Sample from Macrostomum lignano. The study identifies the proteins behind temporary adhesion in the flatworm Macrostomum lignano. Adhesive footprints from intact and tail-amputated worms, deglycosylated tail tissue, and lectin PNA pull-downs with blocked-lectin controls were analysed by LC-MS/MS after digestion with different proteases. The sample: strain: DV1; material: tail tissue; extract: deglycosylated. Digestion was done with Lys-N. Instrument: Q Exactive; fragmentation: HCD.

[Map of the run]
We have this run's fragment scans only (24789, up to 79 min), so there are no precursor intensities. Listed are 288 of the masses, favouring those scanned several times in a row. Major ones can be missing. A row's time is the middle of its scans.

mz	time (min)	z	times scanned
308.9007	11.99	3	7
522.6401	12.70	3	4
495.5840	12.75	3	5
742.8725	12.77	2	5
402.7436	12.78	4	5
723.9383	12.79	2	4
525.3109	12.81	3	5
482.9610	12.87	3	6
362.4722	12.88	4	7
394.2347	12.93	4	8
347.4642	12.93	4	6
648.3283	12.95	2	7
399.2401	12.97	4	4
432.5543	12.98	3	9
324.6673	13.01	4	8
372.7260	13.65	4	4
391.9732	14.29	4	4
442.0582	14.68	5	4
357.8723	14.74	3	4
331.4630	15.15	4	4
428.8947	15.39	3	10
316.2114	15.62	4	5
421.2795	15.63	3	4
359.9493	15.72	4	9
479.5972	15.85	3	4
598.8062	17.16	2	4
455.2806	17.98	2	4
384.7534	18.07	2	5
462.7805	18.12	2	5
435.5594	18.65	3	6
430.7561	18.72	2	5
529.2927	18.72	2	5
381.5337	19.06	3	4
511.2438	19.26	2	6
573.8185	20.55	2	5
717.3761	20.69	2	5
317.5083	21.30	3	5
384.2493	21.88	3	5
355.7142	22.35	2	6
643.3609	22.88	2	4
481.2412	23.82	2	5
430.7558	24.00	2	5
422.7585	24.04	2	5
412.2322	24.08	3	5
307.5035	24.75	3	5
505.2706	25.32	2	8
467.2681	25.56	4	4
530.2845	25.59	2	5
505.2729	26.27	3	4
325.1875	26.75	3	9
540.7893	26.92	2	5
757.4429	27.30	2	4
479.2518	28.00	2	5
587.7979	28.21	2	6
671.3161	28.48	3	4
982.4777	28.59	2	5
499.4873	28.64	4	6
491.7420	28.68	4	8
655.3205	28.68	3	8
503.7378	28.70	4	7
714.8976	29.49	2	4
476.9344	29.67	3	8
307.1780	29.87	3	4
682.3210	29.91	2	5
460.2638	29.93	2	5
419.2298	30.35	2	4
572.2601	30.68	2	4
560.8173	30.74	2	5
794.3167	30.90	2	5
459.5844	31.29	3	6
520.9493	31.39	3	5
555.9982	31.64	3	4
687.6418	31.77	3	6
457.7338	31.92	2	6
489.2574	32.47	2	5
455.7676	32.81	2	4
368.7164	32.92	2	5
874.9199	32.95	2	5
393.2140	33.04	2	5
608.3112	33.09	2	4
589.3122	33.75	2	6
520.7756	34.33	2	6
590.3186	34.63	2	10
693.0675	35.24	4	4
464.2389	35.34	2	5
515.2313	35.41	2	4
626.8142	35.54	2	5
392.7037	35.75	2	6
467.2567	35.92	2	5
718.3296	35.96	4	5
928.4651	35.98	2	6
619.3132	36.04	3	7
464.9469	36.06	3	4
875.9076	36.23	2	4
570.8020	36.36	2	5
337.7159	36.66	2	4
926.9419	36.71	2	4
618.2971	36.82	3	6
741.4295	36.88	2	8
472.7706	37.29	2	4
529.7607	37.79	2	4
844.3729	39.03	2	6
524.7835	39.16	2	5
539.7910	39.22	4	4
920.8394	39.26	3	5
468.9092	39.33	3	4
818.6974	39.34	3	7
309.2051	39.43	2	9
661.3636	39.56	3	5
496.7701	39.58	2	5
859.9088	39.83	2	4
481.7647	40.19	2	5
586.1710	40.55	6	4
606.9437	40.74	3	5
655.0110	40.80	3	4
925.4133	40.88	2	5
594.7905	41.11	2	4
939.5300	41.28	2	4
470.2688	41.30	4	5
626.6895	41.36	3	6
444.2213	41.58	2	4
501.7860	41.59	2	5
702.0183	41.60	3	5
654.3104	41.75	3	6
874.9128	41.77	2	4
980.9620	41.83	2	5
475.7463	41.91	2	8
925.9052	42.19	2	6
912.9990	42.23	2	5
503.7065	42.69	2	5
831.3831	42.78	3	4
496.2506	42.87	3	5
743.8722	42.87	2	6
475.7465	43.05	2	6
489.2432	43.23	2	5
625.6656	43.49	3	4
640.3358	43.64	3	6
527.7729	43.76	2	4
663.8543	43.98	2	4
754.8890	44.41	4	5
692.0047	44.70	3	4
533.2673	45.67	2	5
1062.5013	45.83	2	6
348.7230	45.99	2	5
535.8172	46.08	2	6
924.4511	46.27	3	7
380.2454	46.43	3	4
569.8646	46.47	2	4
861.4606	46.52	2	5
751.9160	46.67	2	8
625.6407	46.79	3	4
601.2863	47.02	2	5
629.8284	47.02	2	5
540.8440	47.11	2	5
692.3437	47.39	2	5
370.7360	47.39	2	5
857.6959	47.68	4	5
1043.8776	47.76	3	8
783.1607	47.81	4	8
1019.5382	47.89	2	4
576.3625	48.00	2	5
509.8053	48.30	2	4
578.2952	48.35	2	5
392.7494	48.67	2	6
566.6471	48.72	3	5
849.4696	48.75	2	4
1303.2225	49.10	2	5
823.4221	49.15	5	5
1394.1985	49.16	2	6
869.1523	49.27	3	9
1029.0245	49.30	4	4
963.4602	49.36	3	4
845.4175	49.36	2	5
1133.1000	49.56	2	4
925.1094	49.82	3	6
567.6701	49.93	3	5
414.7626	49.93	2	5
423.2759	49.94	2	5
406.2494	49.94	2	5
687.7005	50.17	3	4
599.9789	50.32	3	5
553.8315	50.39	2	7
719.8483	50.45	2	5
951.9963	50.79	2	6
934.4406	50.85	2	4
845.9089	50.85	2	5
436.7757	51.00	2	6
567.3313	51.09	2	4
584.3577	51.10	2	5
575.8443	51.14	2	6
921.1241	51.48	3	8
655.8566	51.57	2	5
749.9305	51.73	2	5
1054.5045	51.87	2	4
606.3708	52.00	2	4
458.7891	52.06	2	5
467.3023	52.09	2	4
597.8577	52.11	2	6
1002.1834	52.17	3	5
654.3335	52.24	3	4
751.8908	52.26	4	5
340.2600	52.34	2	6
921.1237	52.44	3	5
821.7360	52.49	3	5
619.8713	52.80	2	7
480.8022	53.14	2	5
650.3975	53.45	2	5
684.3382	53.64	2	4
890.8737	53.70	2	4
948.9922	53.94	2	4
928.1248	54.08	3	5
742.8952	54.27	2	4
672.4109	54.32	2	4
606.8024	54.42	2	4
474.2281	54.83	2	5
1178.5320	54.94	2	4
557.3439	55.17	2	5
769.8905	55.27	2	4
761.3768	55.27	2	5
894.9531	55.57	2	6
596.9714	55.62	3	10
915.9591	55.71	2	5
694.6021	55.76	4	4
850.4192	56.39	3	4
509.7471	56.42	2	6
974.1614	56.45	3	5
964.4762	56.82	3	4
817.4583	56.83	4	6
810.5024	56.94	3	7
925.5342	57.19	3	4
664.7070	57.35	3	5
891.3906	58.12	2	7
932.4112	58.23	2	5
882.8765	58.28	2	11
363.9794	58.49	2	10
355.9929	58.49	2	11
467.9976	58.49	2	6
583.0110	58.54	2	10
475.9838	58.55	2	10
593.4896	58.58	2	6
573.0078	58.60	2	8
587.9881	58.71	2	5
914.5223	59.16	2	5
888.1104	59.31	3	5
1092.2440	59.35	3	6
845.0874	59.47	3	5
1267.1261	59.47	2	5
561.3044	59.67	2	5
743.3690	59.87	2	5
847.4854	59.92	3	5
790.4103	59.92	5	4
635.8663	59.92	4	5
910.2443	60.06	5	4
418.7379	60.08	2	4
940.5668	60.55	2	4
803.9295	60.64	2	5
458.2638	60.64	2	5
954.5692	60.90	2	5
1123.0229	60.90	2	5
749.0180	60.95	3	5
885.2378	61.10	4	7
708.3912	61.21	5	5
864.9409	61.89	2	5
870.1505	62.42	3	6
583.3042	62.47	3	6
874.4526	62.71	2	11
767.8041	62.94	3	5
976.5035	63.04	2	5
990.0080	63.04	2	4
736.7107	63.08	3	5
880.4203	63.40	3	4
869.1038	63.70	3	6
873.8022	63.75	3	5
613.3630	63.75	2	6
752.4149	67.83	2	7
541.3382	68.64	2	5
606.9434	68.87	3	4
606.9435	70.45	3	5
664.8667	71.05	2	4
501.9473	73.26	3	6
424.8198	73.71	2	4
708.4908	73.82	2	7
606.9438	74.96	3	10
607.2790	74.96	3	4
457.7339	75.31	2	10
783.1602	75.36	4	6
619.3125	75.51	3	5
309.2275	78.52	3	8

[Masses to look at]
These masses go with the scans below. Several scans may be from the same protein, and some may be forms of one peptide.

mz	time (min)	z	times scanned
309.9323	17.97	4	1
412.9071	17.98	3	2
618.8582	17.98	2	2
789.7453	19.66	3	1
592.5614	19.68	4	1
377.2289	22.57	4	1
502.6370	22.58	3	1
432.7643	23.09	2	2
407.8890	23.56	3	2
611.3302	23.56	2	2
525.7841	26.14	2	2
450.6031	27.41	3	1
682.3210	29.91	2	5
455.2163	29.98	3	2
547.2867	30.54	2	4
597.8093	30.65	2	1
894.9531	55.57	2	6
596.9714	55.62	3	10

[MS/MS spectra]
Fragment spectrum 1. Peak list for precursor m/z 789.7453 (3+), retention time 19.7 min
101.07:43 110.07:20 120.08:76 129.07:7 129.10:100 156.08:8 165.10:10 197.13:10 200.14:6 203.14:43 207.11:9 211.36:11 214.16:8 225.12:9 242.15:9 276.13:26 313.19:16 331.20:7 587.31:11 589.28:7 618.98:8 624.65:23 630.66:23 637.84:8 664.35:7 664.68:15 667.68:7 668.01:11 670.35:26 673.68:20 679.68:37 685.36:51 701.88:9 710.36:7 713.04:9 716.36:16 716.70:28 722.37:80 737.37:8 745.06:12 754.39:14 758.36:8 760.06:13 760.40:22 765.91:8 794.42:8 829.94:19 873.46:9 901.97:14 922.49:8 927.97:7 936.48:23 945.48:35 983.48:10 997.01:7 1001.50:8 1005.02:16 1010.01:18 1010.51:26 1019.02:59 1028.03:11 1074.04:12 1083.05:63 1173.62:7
Likeliest peptide: KAGSKSGRYTHTKGAGASGSFQLA
Estimated probability: 99%
Protein: H15 domain-containing protein (A0A1I8IAY8)
Peak assignments: {"203.14": "y2", "331.20": "y3", "200.14": "b2", "1173.62": "b11", "587.31": "b11++", "637.84": "b12++", "701.88": "b13++", "765.91": "b15++", "794.42": "b16++", "829.94": "b17++", "873.46": "b18++", "901.97": "b19++", "945.48": "b20++", "1019.02": "b21++", "1083.05": "b22++", "313.19": "y3-H2O", "936.48": "b20-H2O++", "1010.01": "b21-H2O++", "1010.51": "b21-NH3++", "1074.04": "b22-H2O++", "101.07": "imm(Q)", "110.07": "imm(H)", "120.08": "imm(F)"}

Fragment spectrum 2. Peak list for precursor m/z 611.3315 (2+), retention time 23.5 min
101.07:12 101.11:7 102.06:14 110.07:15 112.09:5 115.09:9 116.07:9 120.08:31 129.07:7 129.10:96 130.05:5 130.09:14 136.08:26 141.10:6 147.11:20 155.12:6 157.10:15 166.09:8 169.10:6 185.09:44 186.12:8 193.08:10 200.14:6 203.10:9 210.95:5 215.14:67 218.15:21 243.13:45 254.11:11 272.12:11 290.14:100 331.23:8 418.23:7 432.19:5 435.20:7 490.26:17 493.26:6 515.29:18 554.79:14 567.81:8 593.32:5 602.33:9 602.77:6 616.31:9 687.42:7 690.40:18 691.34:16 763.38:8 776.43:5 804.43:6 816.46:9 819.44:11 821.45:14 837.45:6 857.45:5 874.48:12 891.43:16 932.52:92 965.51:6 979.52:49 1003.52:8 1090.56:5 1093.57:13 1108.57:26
Likeliest peptide: KGAGASGSFQLAK
Estimated probability: 90%
Protein: H15 domain-containing protein (A0A1I8IAY8)
Peak assignments: {"147.11": "y1", "218.15": "y2", "331.23": "y3", "837.45": "y8", "965.51": "y10", "1093.57": "y12", "186.12": "b2", "616.31": "b8", "763.38": "b9", "891.43": "b10", "129.10": "y1-H2O", "130.09": "y1-NH3", "200.14": "y2-H2O", "819.44": "y8-H2O", "169.10": "b2-NH3", "101.11": "a1", "602.33": "p-H2O++", "101.07": "imm(Q)", "120.08": "imm(F)"}

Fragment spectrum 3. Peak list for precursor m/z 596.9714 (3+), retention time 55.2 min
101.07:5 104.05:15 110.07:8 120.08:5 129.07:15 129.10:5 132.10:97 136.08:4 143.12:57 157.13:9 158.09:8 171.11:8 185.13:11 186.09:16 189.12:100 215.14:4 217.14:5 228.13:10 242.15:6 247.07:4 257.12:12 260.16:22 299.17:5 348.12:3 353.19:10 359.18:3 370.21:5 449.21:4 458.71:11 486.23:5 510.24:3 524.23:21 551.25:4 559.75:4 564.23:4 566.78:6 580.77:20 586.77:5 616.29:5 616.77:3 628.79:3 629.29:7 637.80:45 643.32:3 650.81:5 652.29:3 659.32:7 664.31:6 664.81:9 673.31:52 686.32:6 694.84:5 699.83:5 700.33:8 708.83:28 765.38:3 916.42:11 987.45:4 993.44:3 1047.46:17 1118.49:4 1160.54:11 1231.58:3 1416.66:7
Likeliest peptide: KSHPSYTDMINAAIAGL
Estimated probability: 99%
Protein: H15 domain-containing protein (A0A1I8IAY8)
Peak assignments: {"132.10": "y1", "189.12": "y2", "260.16": "y3", "353.19": "b3", "916.42": "b8", "458.71": "b8++", "1047.46": "b9", "524.23": "b9++", "1160.54": "b10", "580.77": "b10++", "637.80": "b11++", "673.31": "b12++", "1416.66": "b13", "708.83": "b13++", "765.38": "b14++", "171.11": "y2-H2O", "242.15": "y3-H2O", "628.79": "b11-H2O++", "629.29": "b11-NH3++", "664.31": "b12-H2O++", "664.81": "b12-NH3++", "699.83": "b13-H2O++", "101.07": "internal AG-CO", "129.07": "internal AG", "157.13": "internal AI-CO", "158.09": "internal NA-CO", "185.13": "internal AI", "186.09": "internal NA", "228.13": "internal IN", "247.07": "internal DM", "257.12": "internal NAA", "299.17": "internal INA", "348.12": "internal TDM", "359.18": "internal MIN", "370.21": "internal INAA", "564.23": "internal PSYTD", "104.05": "imm(M)", "110.07": "imm(H)", "136.08": "imm(Y)", "700.33": "b13-H2O++ 13C"}

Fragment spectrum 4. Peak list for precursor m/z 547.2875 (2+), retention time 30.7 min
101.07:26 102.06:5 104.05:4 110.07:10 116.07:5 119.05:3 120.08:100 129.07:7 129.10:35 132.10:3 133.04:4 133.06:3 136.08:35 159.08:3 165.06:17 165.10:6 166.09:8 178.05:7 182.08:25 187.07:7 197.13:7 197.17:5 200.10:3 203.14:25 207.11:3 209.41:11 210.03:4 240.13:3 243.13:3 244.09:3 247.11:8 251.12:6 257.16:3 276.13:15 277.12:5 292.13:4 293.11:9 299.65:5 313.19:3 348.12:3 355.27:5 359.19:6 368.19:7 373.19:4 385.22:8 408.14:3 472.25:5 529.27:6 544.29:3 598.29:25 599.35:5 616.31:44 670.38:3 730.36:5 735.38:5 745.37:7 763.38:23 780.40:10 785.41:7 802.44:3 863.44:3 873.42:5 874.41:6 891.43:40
Relative to scan 2, this peptide measures about 128.09 Da lighter. The peaks in common include that scan's b8, b9 and b10. Shifted by that mass: that scan's y3 to 203.14 (y2 here).
Likeliest peptide: KGAGASGSFQLA
Estimated probability: 99%
Protein: H15 domain-containing protein (A0A1I8IAY8)
Peak assignments: {"203.14": "y2", "257.16": "b3", "385.22": "b5", "472.25": "b6", "529.27": "b7", "616.31": "b8", "763.38": "b9", "891.43": "b10", "313.19": "y3-H2O", "240.13": "b3-NH3", "368.19": "b5-NH3", "598.29": "b8-H2O", "299.65": "b8-H2O++", "745.37": "b9-H2O", "373.19": "b9-H2O++", "873.42": "b10-H2O", "874.41": "b10-NH3", "735.38": "a9", "863.44": "a10", "129.07": "internal GA", "159.08": "internal AS", "200.10": "internal AGA", "276.13": "internal FQ", "292.13": "internal GSF", "101.07": "imm(Q)", "120.08": "imm(F)"}
Probable second peptide in the scan: KLLEDADQY (2+), giving y1 182.08, b3 355.27, b5 599.35, b6 670.38, b7 785.41

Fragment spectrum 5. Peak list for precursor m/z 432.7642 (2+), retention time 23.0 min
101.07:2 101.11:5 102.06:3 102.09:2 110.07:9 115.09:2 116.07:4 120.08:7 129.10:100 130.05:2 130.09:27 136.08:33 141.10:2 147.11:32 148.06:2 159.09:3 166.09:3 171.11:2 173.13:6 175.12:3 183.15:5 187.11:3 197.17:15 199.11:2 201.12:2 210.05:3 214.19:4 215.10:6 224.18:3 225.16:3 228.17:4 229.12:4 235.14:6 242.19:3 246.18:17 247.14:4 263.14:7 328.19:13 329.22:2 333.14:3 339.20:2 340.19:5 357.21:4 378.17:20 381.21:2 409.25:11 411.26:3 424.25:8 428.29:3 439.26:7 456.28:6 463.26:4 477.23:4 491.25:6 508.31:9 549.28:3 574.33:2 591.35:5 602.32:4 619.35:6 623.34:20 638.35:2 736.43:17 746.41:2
Likeliest peptide: KIDVYVK
Estimated probability: 99%
Protein: H15 domain-containing protein (A0A1I8IAY8)
Peak assignments: {"147.11": "y1", "246.18": "y2", "409.25": "y3", "508.31": "y4", "623.34": "y5", "736.43": "y6", "242.19": "b2", "357.21": "b3", "456.28": "b4", "619.35": "b5", "129.10": "y1-H2O", "130.09": "y1-NH3", "228.17": "y2-H2O", "224.18": "b2-H2O", "225.16": "b2-NH3", "339.20": "b3-H2O", "340.19": "b3-NH3", "439.26": "b4-NH3", "602.32": "b5-NH3", "101.11": "a1", "214.19": "a2", "329.22": "a3", "428.29": "a4", "591.35": "a5", "424.25": "p-NH3++", "187.11": "internal DV-CO", "201.12": "internal ID-CO", "215.10": "internal DV", "229.12": "internal ID", "235.14": "internal VY-CO", "263.14": "internal VY", "328.19": "internal IDV", "378.17": "internal DVY", "477.23": "internal DVYV", "491.25": "internal IDVY", "136.08": "imm(Y)"}

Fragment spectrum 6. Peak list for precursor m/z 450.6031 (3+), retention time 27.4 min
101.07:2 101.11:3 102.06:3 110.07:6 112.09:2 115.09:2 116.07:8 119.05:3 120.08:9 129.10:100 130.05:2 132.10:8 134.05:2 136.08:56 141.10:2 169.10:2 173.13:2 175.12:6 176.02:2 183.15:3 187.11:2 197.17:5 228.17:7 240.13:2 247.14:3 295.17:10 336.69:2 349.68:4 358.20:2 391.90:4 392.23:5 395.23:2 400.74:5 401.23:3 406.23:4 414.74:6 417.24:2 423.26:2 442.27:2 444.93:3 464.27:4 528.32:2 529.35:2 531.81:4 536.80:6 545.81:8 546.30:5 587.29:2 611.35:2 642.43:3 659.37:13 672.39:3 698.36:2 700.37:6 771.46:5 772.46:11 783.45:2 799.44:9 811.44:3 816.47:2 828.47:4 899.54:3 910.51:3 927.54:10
Likeliest peptide: KGSSRQAIVKYL
Estimated probability: 99%
Protein: H15 domain-containing protein (A0A1I8IAY8)
Peak assignments: {"132.10": "y1", "295.17": "y2", "423.26": "y3", "611.35": "y11++", "358.20": "b7++", "828.47": "b8", "414.74": "b8++", "927.54": "b9", "464.27": "b9++", "528.32": "b10++", "169.10": "b2-NH3", "698.36": "b7-NH3", "349.68": "b7-NH3++", "811.44": "b8-NH3", "406.23": "b8-NH3++", "910.51": "b9-NH3", "101.11": "a1", "899.54": "a9", "444.93": "p-NH3+++", "101.07": "imm(Q)", "112.09": "imm(R-NH3)", "136.08": "imm(Y)"}

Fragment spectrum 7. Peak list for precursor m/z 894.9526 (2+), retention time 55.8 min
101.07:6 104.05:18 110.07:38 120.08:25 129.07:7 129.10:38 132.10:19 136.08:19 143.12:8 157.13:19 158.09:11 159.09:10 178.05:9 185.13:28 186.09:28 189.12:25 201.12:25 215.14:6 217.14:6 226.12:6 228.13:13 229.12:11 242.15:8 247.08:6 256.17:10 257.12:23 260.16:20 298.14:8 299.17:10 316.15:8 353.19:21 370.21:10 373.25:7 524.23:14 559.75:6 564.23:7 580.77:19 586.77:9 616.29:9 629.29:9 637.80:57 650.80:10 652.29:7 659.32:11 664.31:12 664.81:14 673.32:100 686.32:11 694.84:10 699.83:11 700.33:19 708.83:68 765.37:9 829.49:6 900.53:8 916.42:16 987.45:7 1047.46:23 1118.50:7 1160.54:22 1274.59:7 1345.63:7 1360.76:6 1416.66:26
Same neutral mass as scan 3, in a different charge state. The peaks in common include scan 3's b11++, b12++, b13, b13++, b14++, y1, y2 and y3.
Likeliest peptide: KSHPSYTDMINAAIAGL
Estimated probability: 99%
Protein: H15 domain-containing protein (A0A1I8IAY8)
Peak assignments: {"132.10": "y1", "189.12": "y2", "260.16": "y3", "373.25": "y4", "353.19": "b3", "916.42": "b8", "1047.46": "b9", "524.23": "b9++", "1160.54": "b10", "580.77": "b10++", "1274.59": "b11", "637.80": "b11++", "1345.63": "b12", "673.32": "b12++", "1416.66": "b13", "708.83": "b13++", "765.37": "b14++", "242.15": "y3-H2O", "629.29": "b11-NH3++", "664.31": "b12-H2O++", "664.81": "b12-NH3++", "699.83": "b13-H2O++", "101.07": "internal AG-CO", "129.07": "internal AG", "157.13": "internal AI-CO", "158.09": "internal NA-CO", "185.13": "internal AI", "186.09": "internal NA", "228.13": "internal IN", "247.08": "internal DM", "256.17": "internal AAI", "257.12": "internal NAA", "299.17": "internal INA", "370.21": "internal INAA", "564.23": "internal PSYTD", "104.05": "imm(M)", "110.07": "imm(H)", "136.08": "imm(Y)"}

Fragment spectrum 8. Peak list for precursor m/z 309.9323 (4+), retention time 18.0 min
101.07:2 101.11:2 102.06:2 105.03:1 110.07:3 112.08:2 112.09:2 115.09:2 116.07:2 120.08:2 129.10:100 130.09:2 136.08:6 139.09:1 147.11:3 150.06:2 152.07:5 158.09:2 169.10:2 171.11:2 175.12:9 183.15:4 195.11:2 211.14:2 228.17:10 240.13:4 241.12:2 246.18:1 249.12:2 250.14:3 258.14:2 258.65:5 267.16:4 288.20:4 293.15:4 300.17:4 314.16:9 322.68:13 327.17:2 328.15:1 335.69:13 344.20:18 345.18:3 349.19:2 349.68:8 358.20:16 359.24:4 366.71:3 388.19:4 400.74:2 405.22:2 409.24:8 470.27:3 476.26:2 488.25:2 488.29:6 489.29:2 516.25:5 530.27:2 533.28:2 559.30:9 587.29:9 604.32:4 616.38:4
Likeliest peptide: KGSSRQAIVKY
Estimated probability: 85%
Protein: H15 domain-containing protein (A0A1I8IAY8)
Peak assignments: {"409.24": "y3", "258.65": "b5++", "322.68": "b6++", "358.20": "b7++", "293.15": "y2-NH3", "169.10": "b2-NH3", "250.14": "b5-NH3++", "314.16": "b6-NH3++", "349.19": "b7-H2O++", "349.68": "b7-NH3++", "101.11": "a1", "388.19": "internal GSSR", "101.07": "imm(Q)", "112.09": "imm(R-NH3)", "136.08": "imm(Y)"}

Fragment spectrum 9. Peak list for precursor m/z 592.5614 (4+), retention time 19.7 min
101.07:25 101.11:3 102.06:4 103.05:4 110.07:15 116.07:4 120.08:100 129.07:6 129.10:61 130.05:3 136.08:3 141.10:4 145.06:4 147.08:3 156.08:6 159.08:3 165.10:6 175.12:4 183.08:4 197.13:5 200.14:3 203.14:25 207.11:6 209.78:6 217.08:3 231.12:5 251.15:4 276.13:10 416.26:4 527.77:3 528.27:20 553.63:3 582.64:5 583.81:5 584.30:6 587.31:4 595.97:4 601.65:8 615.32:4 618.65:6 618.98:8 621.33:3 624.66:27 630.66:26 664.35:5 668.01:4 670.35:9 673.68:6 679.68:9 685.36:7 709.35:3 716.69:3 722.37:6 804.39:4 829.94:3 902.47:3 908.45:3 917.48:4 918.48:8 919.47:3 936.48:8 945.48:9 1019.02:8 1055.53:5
Same neutral mass as scan 1, at another charge and at about the same time. The peaks in common include scan 1's b2, b11++, b17++, b20++, b21++ and y2.
Likeliest peptide: KAGSKSGRYTHTKGAGASGSFQLA
Estimated probability: 90%
Protein: H15 domain-containing protein (A0A1I8IAY8)
Peak assignments: {"203.14": "y2", "709.35": "y7", "908.45": "y10", "200.14": "b2", "587.31": "b11++", "829.94": "b17++", "553.63": "b17+++", "582.64": "b18+++", "601.65": "b19+++", "945.48": "b20++", "630.66": "b20+++", "1019.02": "b21++", "679.68": "b21+++", "722.37": "b22+++", "918.48": "b9-NH3", "936.48": "b20-H2O++", "101.11": "a1", "129.07": "internal AG", "145.06": "internal GS", "159.08": "internal AS", "276.13": "internal FQ", "101.07": "imm(Q)", "110.07": "imm(H)", "120.08": "imm(F)", "136.08": "imm(Y)"}

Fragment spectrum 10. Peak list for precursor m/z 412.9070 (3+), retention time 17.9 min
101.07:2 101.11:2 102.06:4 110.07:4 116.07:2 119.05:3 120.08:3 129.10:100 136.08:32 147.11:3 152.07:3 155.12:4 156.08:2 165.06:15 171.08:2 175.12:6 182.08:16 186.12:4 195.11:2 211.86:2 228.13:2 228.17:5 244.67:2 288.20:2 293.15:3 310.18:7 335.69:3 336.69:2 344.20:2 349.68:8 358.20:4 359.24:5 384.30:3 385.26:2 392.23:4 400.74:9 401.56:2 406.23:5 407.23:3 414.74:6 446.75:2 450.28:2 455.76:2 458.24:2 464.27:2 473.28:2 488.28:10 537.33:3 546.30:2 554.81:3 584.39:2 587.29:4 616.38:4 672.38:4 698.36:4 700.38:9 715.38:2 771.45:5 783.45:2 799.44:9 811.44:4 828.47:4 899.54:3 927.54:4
Relative to scan 6, the neutral mass is about 113.09 Da lighter. Recurring here: that scan's b7++, b8, b8++, b9 and b9++. Shifted by that mass, divided by the ion's charge: scan 6's y2 to 182.08 (y1 here), y3 to 310.18 (y2 here), y11++ to 554.81 (y10++ here).
Likeliest peptide: KGSSRQAIVKY
Estimated probability: 99%
Protein: H15 domain-containing protein (A0A1I8IAY8)
Peak assignments: {"182.08": "y1", "310.18": "y2", "554.81": "y10++", "186.12": "b2", "715.38": "b7", "358.20": "b7++", "828.47": "b8", "414.74": "b8++", "927.54": "b9", "464.27": "b9++", "293.15": "y2-NH3", "546.30": "y10-NH3++", "698.36": "b7-NH3", "349.68": "b7-NH3++", "811.44": "b8-NH3", "406.23": "b8-NH3++", "455.76": "b9-NH3++", "101.11": "a1", "899.54": "a9", "407.23": "p-NH3+++", "101.07": "imm(Q)", "136.08": "imm(Y)"}

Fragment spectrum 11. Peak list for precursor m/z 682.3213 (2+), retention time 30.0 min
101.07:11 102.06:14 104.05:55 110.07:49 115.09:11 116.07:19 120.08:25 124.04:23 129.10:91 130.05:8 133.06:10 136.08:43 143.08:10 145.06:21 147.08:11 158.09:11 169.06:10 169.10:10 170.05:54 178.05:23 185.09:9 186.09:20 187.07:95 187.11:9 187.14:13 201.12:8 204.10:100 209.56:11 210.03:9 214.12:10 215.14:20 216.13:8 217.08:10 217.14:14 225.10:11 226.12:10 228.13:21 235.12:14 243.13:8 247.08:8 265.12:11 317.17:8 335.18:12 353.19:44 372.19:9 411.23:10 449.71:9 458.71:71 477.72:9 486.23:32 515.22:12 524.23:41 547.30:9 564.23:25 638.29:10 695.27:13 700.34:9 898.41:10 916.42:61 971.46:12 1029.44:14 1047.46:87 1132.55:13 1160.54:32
Compared with scan 7, this peptide measures about 425.26 Da lighter. The peaks in common include that scan's b3, b8, b9, b9++ and b10.
Likeliest peptide: KSHPSYTDMINA
Estimated probability: 99%
Protein: H15 domain-containing protein (A0A1I8IAY8)
Peak assignments: {"204.10": "y2", "216.13": "b2", "353.19": "b3", "700.34": "b6", "916.42": "b8", "458.71": "b8++", "1047.46": "b9", "524.23": "b9++", "1160.54": "b10", "186.09": "y2-H2O", "187.07": "y2-NH3", "335.18": "b3-H2O", "898.41": "b8-H2O", "449.71": "b8-H2O++", "1029.44": "b9-H2O", "515.22": "b9-H2O++", "1132.55": "a10", "185.09": "internal PS", "217.08": "internal TD", "225.10": "internal SH", "228.13": "internal IN", "235.12": "internal HP", "247.08": "internal DM", "265.12": "internal YT", "564.23": "internal PSYTD", "695.27": "internal PSYTDM", "104.05": "imm(M)", "110.07": "imm(H)", "136.08": "imm(Y)"}

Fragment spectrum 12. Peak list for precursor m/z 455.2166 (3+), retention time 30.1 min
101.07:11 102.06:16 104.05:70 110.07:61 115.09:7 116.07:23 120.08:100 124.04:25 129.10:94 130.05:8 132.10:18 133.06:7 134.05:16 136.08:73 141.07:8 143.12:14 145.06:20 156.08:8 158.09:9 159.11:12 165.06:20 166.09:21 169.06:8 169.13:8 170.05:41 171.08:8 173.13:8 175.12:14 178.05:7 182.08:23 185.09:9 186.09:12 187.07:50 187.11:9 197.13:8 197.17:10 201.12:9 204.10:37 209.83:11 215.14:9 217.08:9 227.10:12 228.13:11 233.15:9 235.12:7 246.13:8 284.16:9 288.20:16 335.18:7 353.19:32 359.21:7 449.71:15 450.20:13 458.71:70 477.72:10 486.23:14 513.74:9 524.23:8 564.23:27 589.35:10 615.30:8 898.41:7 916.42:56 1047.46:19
The same neutral mass as scan 11, in a different charge state and at about the same time. Recurring here: that scan's b3, b8, b8++, b9, b9++ and y2.
Likeliest peptide: KSHPSYTDMINA
Estimated probability: 90%
Protein: H15 domain-containing protein (A0A1I8IAY8)
Peak assignments: {"204.10": "y2", "353.19": "b3", "916.42": "b8", "458.71": "b8++", "1047.46": "b9", "524.23": "b9++", "186.09": "y2-H2O", "187.07": "y2-NH3", "335.18": "b3-H2O", "898.41": "b8-H2O", "449.71": "b8-H2O++", "450.20": "b8-NH3++", "564.23": "internal PSYTD", "104.05": "imm(M)", "110.07": "imm(H)", "136.08": "imm(Y)"}

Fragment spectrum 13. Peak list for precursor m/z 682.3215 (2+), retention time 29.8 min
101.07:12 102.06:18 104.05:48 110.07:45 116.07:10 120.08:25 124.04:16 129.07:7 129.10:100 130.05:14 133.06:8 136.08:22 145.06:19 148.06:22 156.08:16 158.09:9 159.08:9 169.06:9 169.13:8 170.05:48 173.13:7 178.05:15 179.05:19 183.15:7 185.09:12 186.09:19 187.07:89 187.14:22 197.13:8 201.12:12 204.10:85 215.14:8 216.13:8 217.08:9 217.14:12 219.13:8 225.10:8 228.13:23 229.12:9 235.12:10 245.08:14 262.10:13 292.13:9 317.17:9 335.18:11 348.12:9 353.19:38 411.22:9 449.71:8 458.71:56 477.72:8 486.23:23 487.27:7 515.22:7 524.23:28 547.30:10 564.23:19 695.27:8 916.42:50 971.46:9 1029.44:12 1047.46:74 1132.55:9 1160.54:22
The same precursor as scan 11 and at about the same time. Recurring here: that scan's b2, b3, b8, b8++, b9, b9++, b10 and y2.
Likeliest peptide: KSHPSYTDMINA
Estimated probability: 90%
Protein: H15 domain-containing protein (A0A1I8IAY8)
Peak assignments: {"204.10": "y2", "216.13": "b2", "353.19": "b3", "916.42": "b8", "458.71": "b8++", "1047.46": "b9", "524.23": "b9++", "1160.54": "b10", "186.09": "y2-H2O", "187.07": "y2-NH3", "335.18": "b3-H2O", "449.71": "b8-H2O++", "1029.44": "b9-H2O", "515.22": "b9-H2O++", "1132.55": "a10", "185.09": "internal PS", "217.08": "internal TD", "225.10": "internal SH", "228.13": "internal IN", "235.12": "internal HP", "348.12": "internal TDM", "564.23": "internal PSYTD", "695.27": "internal PSYTDM", "104.05": "imm(M)", "110.07": "imm(H)", "136.08": "imm(Y)"}

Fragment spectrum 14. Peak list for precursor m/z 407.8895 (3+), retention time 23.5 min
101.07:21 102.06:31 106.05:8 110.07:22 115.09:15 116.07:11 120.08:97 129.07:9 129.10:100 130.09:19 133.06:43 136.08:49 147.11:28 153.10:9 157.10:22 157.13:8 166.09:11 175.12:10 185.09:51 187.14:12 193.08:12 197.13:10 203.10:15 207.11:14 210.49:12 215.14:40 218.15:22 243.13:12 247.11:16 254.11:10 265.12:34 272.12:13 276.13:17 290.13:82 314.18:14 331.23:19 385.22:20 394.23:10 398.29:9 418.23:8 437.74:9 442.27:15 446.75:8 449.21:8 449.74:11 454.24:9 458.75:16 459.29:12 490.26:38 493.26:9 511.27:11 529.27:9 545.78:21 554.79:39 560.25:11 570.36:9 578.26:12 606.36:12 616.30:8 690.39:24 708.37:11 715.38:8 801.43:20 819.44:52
The same neutral mass as scan 2, at another charge and at about the same time. The peaks in common include scan 2's b8, y1, y2 and y3.
Likeliest peptide: KGAGASGSFQLAK
Estimated probability: 90%
Protein: H15 domain-containing protein (A0A1I8IAY8)
Peak assignments: {"147.11": "y1", "218.15": "y2", "331.23": "y3", "459.29": "y4", "606.36": "y5", "314.18": "b4", "385.22": "b5", "529.27": "b7", "616.30": "b8", "129.10": "y1-H2O", "130.09": "y1-NH3", "442.27": "y4-NH3", "819.44": "y8-H2O", "454.24": "b6-H2O", "511.27": "b7-H2O", "101.07": "imm(Q)", "120.08": "imm(F)"}

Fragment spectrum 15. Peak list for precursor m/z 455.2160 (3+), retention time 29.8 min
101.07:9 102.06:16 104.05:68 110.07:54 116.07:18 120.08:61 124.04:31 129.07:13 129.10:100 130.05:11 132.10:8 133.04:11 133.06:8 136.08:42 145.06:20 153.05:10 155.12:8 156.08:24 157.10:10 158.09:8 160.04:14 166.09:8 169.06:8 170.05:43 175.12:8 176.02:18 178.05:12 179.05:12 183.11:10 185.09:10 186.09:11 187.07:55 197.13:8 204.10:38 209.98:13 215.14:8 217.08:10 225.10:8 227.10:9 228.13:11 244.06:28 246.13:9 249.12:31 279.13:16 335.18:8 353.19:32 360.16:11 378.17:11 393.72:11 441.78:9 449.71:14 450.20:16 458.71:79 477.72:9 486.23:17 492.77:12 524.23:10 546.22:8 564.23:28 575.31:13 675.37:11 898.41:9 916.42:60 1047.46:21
The same precursor as scan 12 and at about the same time. Recurring here: that scan's b3, b8, b8++, b9, b9++ and y2.
Likeliest peptide: KSHPSYTDMINA
Estimated probability: 90%
Protein: H15 domain-containing protein (A0A1I8IAY8)
Peak assignments: {"204.10": "y2", "353.19": "b3", "916.42": "b8", "458.71": "b8++", "1047.46": "b9", "524.23": "b9++", "186.09": "y2-H2O", "187.07": "y2-NH3", "546.22": "y5-NH3", "335.18": "b3-H2O", "898.41": "b8-H2O", "449.71": "b8-H2O++", "450.20": "b8-NH3++", "564.23": "internal PSYTD", "104.05": "imm(M)", "110.07": "imm(H)", "136.08": "imm(Y)"}

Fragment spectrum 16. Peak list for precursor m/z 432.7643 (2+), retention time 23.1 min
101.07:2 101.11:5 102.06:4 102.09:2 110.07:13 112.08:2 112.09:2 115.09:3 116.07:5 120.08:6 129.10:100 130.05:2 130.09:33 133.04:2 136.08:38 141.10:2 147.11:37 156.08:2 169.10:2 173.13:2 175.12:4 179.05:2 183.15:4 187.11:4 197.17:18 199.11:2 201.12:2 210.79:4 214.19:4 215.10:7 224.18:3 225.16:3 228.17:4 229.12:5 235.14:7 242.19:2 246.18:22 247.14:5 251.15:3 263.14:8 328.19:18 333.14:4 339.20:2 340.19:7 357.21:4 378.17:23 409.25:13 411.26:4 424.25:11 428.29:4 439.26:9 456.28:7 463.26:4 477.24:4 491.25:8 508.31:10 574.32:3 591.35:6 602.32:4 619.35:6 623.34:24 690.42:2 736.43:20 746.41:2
Same precursor as scan 5 and at about the same time. Shared peaks include scan 5's b4, b5, y1, y2, y3, y4, y5 and y6.
Likeliest peptide: KIDVYVK
Estimated probability: 99%
Protein: H15 domain-containing protein (A0A1I8IAY8)
Peak assignments: {"147.11": "y1", "246.18": "y2", "409.25": "y3", "508.31": "y4", "623.34": "y5", "736.43": "y6", "242.19": "b2", "357.21": "b3", "456.28": "b4", "619.35": "b5", "129.10": "y1-H2O", "130.09": "y1-NH3", "228.17": "y2-H2O", "224.18": "b2-H2O", "225.16": "b2-NH3", "339.20": "b3-H2O", "340.19": "b3-NH3", "439.26": "b4-NH3", "602.32": "b5-NH3", "101.11": "a1", "214.19": "a2", "428.29": "a4", "591.35": "a5", "424.25": "p-NH3++", "187.11": "internal DV-CO", "201.12": "internal ID-CO", "215.10": "internal DV", "229.12": "internal ID", "235.14": "internal VY-CO", "263.14": "internal VY", "328.19": "internal IDV", "378.17": "internal DVY", "477.24": "internal DVYV", "491.25": "internal IDVY", "136.08": "imm(Y)"}

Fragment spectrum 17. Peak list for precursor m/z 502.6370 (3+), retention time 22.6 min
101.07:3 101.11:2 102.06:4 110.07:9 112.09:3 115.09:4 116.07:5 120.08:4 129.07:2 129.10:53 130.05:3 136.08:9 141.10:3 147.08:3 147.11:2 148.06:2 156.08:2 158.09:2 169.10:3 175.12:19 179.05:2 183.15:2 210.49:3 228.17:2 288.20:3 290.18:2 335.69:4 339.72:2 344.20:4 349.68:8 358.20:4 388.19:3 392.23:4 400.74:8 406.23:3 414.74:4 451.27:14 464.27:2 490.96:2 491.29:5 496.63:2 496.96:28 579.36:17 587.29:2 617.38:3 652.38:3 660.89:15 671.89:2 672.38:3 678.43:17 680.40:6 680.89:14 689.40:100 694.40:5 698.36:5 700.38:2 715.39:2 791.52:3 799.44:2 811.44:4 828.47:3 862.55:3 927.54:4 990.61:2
Compared with scan 6, the neutral mass is about 156.10 Da heavier. The peaks in common include that scan's b7++, b8, b8++, b9 and b9++. Shifted by that mass, divided by the ion's charge: that scan's y1 to 288.20 (y2 here), y2 to 451.27 (y3 here), y3 to 579.36 (y4 here), y11++ to 689.40 (y12++ here).
Likeliest peptide: KGSSRQAIVKYLR
Estimated probability: 99%
Protein: H15 domain-containing protein (A0A1I8IAY8)
Peak assignments: {"175.12": "y1", "288.20": "y2", "451.27": "y3", "579.36": "y4", "290.18": "y4++", "678.43": "y5", "339.72": "y5++", "791.52": "y6", "862.55": "y7", "990.61": "y8", "617.38": "y10++", "660.89": "y11++", "689.40": "y12++", "715.39": "b7", "358.20": "b7++", "828.47": "b8", "414.74": "b8++", "927.54": "b9", "464.27": "b9++", "158.09": "y1-NH3", "652.38": "y11-NH3++", "680.40": "y12-H2O++", "680.89": "y12-NH3++", "169.10": "b2-NH3", "698.36": "b7-NH3", "349.68": "b7-NH3++", "811.44": "b8-NH3", "406.23": "b8-NH3++", "101.11": "a1", "496.63": "p-H2O+++", "496.96": "p-NH3+++", "228.17": "internal VK", "388.19": "internal GSSR", "101.07": "imm(Q)", "112.09": "imm(R-NH3)", "136.08": "imm(Y)"}

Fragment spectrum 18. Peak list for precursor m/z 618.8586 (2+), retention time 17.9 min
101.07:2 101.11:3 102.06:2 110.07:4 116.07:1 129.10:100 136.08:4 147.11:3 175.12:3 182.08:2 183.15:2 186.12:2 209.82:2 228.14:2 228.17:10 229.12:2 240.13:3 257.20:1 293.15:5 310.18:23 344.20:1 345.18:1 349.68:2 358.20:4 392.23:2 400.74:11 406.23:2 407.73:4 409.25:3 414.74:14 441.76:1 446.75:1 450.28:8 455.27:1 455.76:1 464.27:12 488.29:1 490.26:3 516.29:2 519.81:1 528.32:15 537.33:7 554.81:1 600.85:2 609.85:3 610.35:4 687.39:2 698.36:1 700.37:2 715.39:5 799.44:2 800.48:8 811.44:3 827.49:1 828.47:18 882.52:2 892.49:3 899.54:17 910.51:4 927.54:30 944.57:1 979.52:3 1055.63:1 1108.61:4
Same neutral mass as scan 10, at another charge and at about the same time. Recurring here: scan 10's b7++, b8, b8++, b9, b9++, y1, y2 and y10++.
Likeliest peptide: KGSSRQAIVKY
Estimated probability: 99%
Protein: H15 domain-containing protein (A0A1I8IAY8)
Peak assignments: {"182.08": "y1", "310.18": "y2", "409.25": "y3", "1108.61": "y10", "554.81": "y10++", "186.12": "b2", "516.29": "b5", "715.39": "b7", "358.20": "b7++", "828.47": "b8", "414.74": "b8++", "927.54": "b9", "464.27": "b9++", "1055.63": "b10", "528.32": "b10++", "293.15": "y2-NH3", "698.36": "b7-NH3", "349.68": "b7-NH3++", "811.44": "b8-NH3", "406.23": "b8-NH3++", "910.51": "b9-NH3", "455.27": "b9-H2O++", "455.76": "b9-NH3++", "519.81": "b10-NH3++", "101.11": "a1", "687.39": "a7", "800.48": "a8", "899.54": "a9", "609.85": "p-H2O++", "610.35": "p-NH3++", "228.17": "internal VK", "101.07": "imm(Q)", "136.08": "imm(Y)"}

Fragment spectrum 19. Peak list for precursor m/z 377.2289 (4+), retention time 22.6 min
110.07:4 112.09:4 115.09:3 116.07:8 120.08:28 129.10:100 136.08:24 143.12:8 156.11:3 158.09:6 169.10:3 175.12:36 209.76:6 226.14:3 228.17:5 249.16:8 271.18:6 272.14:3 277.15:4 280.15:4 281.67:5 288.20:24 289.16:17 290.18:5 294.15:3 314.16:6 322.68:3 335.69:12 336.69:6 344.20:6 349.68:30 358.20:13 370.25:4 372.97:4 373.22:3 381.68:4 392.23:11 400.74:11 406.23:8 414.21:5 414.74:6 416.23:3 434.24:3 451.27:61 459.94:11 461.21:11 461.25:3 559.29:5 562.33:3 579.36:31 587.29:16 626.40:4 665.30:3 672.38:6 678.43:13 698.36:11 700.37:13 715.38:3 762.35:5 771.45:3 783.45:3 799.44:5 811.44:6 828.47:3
Same neutral mass as scan 17, at another charge and at about the same time. Shared peaks include scan 17's b8, b8++, y1, y2, y3, y4, y4++ and y5.
Likeliest peptide: KGSSRQAIVKYLR
Estimated probability: 99%
Protein: H15 domain-containing protein (A0A1I8IAY8)
Peak assignments: {"175.12": "y1", "288.20": "y2", "451.27": "y3", "226.14": "y3++", "579.36": "y4", "290.18": "y4++", "678.43": "y5", "459.94": "y12+++", "322.68": "b6++", "715.38": "b7", "358.20": "b7++", "828.47": "b8", "414.74": "b8++", "158.09": "y1-NH3", "271.18": "y2-NH3", "434.24": "y3-NH3", "562.33": "y4-NH3", "281.67": "y4-NH3++", "169.10": "b2-NH3", "314.16": "b6-NH3++", "698.36": "b7-NH3", "349.68": "b7-NH3++", "811.44": "b8-NH3", "406.23": "b8-NH3++", "372.97": "p-NH3++++", "228.17": "internal VK", "249.16": "internal YL-CO", "277.15": "internal YL", "112.09": "imm(R-NH3)", "136.08": "imm(Y)", "373.22": "p-NH3++++ 13C"}

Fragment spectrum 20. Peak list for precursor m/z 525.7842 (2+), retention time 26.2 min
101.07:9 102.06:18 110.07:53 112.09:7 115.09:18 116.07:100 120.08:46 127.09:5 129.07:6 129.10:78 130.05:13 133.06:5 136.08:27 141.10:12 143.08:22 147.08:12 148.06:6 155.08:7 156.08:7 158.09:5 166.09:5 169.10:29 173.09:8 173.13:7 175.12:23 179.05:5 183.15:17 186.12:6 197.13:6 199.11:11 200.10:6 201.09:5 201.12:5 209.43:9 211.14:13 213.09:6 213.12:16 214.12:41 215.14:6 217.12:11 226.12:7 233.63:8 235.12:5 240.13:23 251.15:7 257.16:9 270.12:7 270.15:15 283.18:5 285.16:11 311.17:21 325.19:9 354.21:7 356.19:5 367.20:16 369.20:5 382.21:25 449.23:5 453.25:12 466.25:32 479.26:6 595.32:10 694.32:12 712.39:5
Likeliest peptide: AAAAPAAAAPATP
Estimated probability: 99%
Protein: H15 domain-containing protein (A0A1I8IAY8)
Peak assignments: {"116.07": "y1", "217.12": "y2", "143.08": "b2", "214.12": "b3", "285.16": "b4", "382.21": "b5", "453.25": "b6", "595.32": "b8", "199.11": "y2-H2O", "270.15": "y3-H2O", "367.20": "y4-H2O", "115.09": "a2", "186.12": "a3", "257.16": "a4", "354.21": "a5", "240.13": "internal AAP", "311.17": "internal AAAP", "479.26": "internal PAAAAP"}

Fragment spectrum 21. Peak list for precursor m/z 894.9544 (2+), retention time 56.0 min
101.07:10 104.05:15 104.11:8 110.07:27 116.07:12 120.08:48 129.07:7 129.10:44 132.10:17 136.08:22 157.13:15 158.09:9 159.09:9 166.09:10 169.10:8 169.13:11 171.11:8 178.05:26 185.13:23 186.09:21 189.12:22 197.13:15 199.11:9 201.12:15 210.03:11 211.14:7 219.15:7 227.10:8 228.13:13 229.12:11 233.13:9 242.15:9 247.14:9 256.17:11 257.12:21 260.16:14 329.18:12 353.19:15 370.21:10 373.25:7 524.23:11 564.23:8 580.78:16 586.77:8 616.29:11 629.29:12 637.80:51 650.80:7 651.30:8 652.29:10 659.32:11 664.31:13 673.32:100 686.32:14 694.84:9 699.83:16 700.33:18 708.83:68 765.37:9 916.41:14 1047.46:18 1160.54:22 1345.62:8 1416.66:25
The same neutral mass as scan 3, at another charge. Recurring here: that scan's b11++, b12++, b13, b13++, b14++, y1, y2 and y3.
Likeliest peptide: KSHPSYTDMINAAIAGL
Estimated probability: 99%
Protein: H15 domain-containing protein (A0A1I8IAY8)
Peak assignments: {"132.10": "y1", "189.12": "y2", "260.16": "y3", "373.25": "y4", "353.19": "b3", "916.41": "b8", "1047.46": "b9", "524.23": "b9++", "1160.54": "b10", "580.78": "b10++", "637.80": "b11++", "1345.62": "b12", "673.32": "b12++", "1416.66": "b13", "708.83": "b13++", "765.37": "b14++", "171.11": "y2-H2O", "242.15": "y3-H2O", "199.11": "b2-NH3", "629.29": "b11-NH3++", "664.31": "b12-H2O++", "699.83": "b13-H2O++", "700.33": "b13-NH3++", "101.07": "internal AG-CO", "129.07": "internal AG", "157.13": "internal AI-CO", "158.09": "internal NA-CO", "185.13": "internal AI", "186.09": "internal NA", "228.13": "internal IN", "256.17": "internal AAI", "257.12": "internal NAA", "370.21": "internal INAA", "564.23": "internal PSYTD", "104.05": "imm(M)", "110.07": "imm(H)", "136.08": "imm(Y)"}

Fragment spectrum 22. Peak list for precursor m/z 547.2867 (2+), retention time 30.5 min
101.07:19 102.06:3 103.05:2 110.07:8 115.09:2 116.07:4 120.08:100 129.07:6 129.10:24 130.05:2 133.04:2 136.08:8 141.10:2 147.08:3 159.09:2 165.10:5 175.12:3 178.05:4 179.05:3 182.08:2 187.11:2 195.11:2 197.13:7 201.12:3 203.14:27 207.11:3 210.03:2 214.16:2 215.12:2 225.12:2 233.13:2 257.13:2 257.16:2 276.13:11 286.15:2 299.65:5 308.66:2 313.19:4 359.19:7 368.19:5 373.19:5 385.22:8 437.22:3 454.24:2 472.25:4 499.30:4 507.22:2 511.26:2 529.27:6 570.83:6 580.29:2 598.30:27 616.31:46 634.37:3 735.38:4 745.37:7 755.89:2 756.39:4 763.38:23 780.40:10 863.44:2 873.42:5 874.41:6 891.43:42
Same precursor as scan 4 and at about the same time. Shared peaks include scan 4's b3, b5, b6, b7, b8, b9, b10 and y2.
Likeliest peptide: KGAGASGSFQLA
Estimated probability: 99%
Protein: H15 domain-containing protein (A0A1I8IAY8)
Peak assignments: {"203.14": "y2", "257.16": "b3", "385.22": "b5", "472.25": "b6", "529.27": "b7", "616.31": "b8", "308.66": "b8++", "763.38": "b9", "891.43": "b10", "313.19": "y3-H2O", "368.19": "b5-NH3", "454.24": "b6-H2O", "511.26": "b7-H2O", "598.30": "b8-H2O", "299.65": "b8-H2O++", "745.37": "b9-H2O", "373.19": "b9-H2O++", "873.42": "b10-H2O", "874.41": "b10-NH3", "437.22": "b10-H2O++", "735.38": "a9", "863.44": "a10", "129.07": "internal GA", "257.13": "internal GAGA", "276.13": "internal FQ", "101.07": "imm(Q)", "120.08": "imm(F)"}

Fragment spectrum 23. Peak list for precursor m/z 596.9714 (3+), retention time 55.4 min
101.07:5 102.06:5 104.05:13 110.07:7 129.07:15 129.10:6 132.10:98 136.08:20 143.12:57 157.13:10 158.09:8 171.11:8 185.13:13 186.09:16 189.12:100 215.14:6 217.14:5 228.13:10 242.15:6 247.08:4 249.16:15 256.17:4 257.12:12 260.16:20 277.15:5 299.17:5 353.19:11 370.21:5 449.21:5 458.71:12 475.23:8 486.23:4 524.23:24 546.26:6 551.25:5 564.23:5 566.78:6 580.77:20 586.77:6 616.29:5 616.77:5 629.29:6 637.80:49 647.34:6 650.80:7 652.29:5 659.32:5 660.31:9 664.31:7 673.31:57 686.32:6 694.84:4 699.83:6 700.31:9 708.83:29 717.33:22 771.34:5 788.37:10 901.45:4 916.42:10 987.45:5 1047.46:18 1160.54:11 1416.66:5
The same precursor as scan 3 and at about the same time. The peaks in common include scan 3's b10++, b11++, b12++, b13, b13++, y1, y2 and y3.
Likeliest peptide: KSHPSYTDMINAAIAGL
Estimated probability: 99%
Protein: H15 domain-containing protein (A0A1I8IAY8)
Peak assignments: {"132.10": "y1", "189.12": "y2", "260.16": "y3", "353.19": "b3", "916.42": "b8", "458.71": "b8++", "1047.46": "b9", "524.23": "b9++", "1160.54": "b10", "580.77": "b10++", "637.80": "b11++", "673.31": "b12++", "1416.66": "b13", "708.83": "b13++", "171.11": "y2-H2O", "242.15": "y3-H2O", "629.29": "b11-NH3++", "664.31": "b12-H2O++", "699.83": "b13-H2O++", "101.07": "internal AG-CO", "129.07": "internal AG", "157.13": "internal AI-CO", "158.09": "internal NA-CO", "185.13": "internal AI", "186.09": "internal NA", "228.13": "internal IN", "247.08": "internal DM", "256.17": "internal AAI", "257.12": "internal NAA", "299.17": "internal INA", "370.21": "internal INAA", "564.23": "internal PSYTD", "104.05": "imm(M)", "110.07": "imm(H)", "136.08": "imm(Y)"}

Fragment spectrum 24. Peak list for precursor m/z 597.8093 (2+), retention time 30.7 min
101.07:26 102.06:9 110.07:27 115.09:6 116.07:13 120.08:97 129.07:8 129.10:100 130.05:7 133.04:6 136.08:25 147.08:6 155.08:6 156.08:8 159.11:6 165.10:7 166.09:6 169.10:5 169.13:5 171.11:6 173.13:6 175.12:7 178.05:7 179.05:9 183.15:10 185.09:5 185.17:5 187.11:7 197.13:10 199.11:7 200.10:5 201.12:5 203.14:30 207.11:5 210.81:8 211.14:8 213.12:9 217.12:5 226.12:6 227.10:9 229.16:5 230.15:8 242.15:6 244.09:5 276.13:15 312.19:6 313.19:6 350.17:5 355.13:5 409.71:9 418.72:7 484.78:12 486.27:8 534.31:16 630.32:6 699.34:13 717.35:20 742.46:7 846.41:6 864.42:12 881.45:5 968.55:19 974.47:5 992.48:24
Against scan 4, this peptide measures about 101.04 Da heavier. Recurring here: scan 4's y2. Moved by the same mass: scan 4's b5 to 486.27 (b6 here), b7 to 630.32 (b8 here), b8 to 717.35 (b9 here), b9 to 864.42 (b10 here), b10 to 992.48 (b11 here).
Likeliest peptide: TKGAGASGSFQLA
Estimated probability: 99%
Protein: H15 domain-containing protein (A0A1I8IAY8)
Peak assignments: {"203.14": "y2", "230.15": "b2", "486.27": "b6", "630.32": "b8", "717.35": "b9", "864.42": "b10", "992.48": "b11", "313.19": "y3-H2O", "213.12": "b2-NH3", "699.34": "b9-H2O", "350.17": "b9-H2O++", "846.41": "b10-H2O", "974.47": "b11-H2O", "200.10": "internal AGA", "101.07": "imm(Q)", "120.08": "imm(F)"}

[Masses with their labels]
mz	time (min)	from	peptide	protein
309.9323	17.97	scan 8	KGSSRQAIVKY	H15 domain-containing protein (A0A1I8IAY8)
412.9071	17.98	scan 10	KGSSRQAIVKY	H15 domain-containing protein (A0A1I8IAY8)
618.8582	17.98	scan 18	KGSSRQAIVKY	H15 domain-containing protein (A0A1I8IAY8)
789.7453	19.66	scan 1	KAGSKSGRYTHTKGAGASGSFQLA	H15 domain-containing protein (A0A1I8IAY8)
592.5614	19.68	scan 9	KAGSKSGRYTHTKGAGASGSFQLA	H15 domain-containing protein (A0A1I8IAY8)
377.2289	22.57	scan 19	KGSSRQAIVKYLR	H15 domain-containing protein (A0A1I8IAY8)
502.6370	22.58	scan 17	KGSSRQAIVKYLR	H15 domain-containing protein (A0A1I8IAY8)
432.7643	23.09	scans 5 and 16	KIDVYVK	H15 domain-containing protein (A0A1I8IAY8)
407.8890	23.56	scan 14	KGAGASGSFQLAK	H15 domain-containing protein (A0A1I8IAY8)
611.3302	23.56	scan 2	KGAGASGSFQLAK	H15 domain-containing protein (A0A1I8IAY8)
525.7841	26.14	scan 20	AAAAPAAAAPATP	H15 domain-containing protein (A0A1I8IAY8)
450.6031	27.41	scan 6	KGSSRQAIVKYL	H15 domain-containing protein (A0A1I8IAY8)
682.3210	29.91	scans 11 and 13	KSHPSYTDMINA	H15 domain-containing protein (A0A1I8IAY8)
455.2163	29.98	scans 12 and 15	KSHPSYTDMINA	H15 domain-containing protein (A0A1I8IAY8)
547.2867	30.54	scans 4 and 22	KGAGASGSFQLA	H15 domain-containing protein (A0A1I8IAY8)
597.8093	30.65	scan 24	TKGAGASGSFQLA	H15 domain-containing protein (A0A1I8IAY8)
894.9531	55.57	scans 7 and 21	KSHPSYTDMINAAIAGL	H15 domain-containing protein (A0A1I8IAY8)
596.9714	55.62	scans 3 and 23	KSHPSYTDMINAAIAGL	H15 domain-containing protein (A0A1I8IAY8)

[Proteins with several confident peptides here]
- Scans 1, 2, 3, 4, 5, 6, 7, 8, 9, 10, 11, 12, 13, 14, 15, 16, 17, 18, 19, 20, 21, 22, 23 and 24: 11 peptides of H15 domain-containing protein (A0A1I8IAY8). These scans cover residues 23-39, 43-55, 65-71, 75-99 and 184-196 of its 776 residues.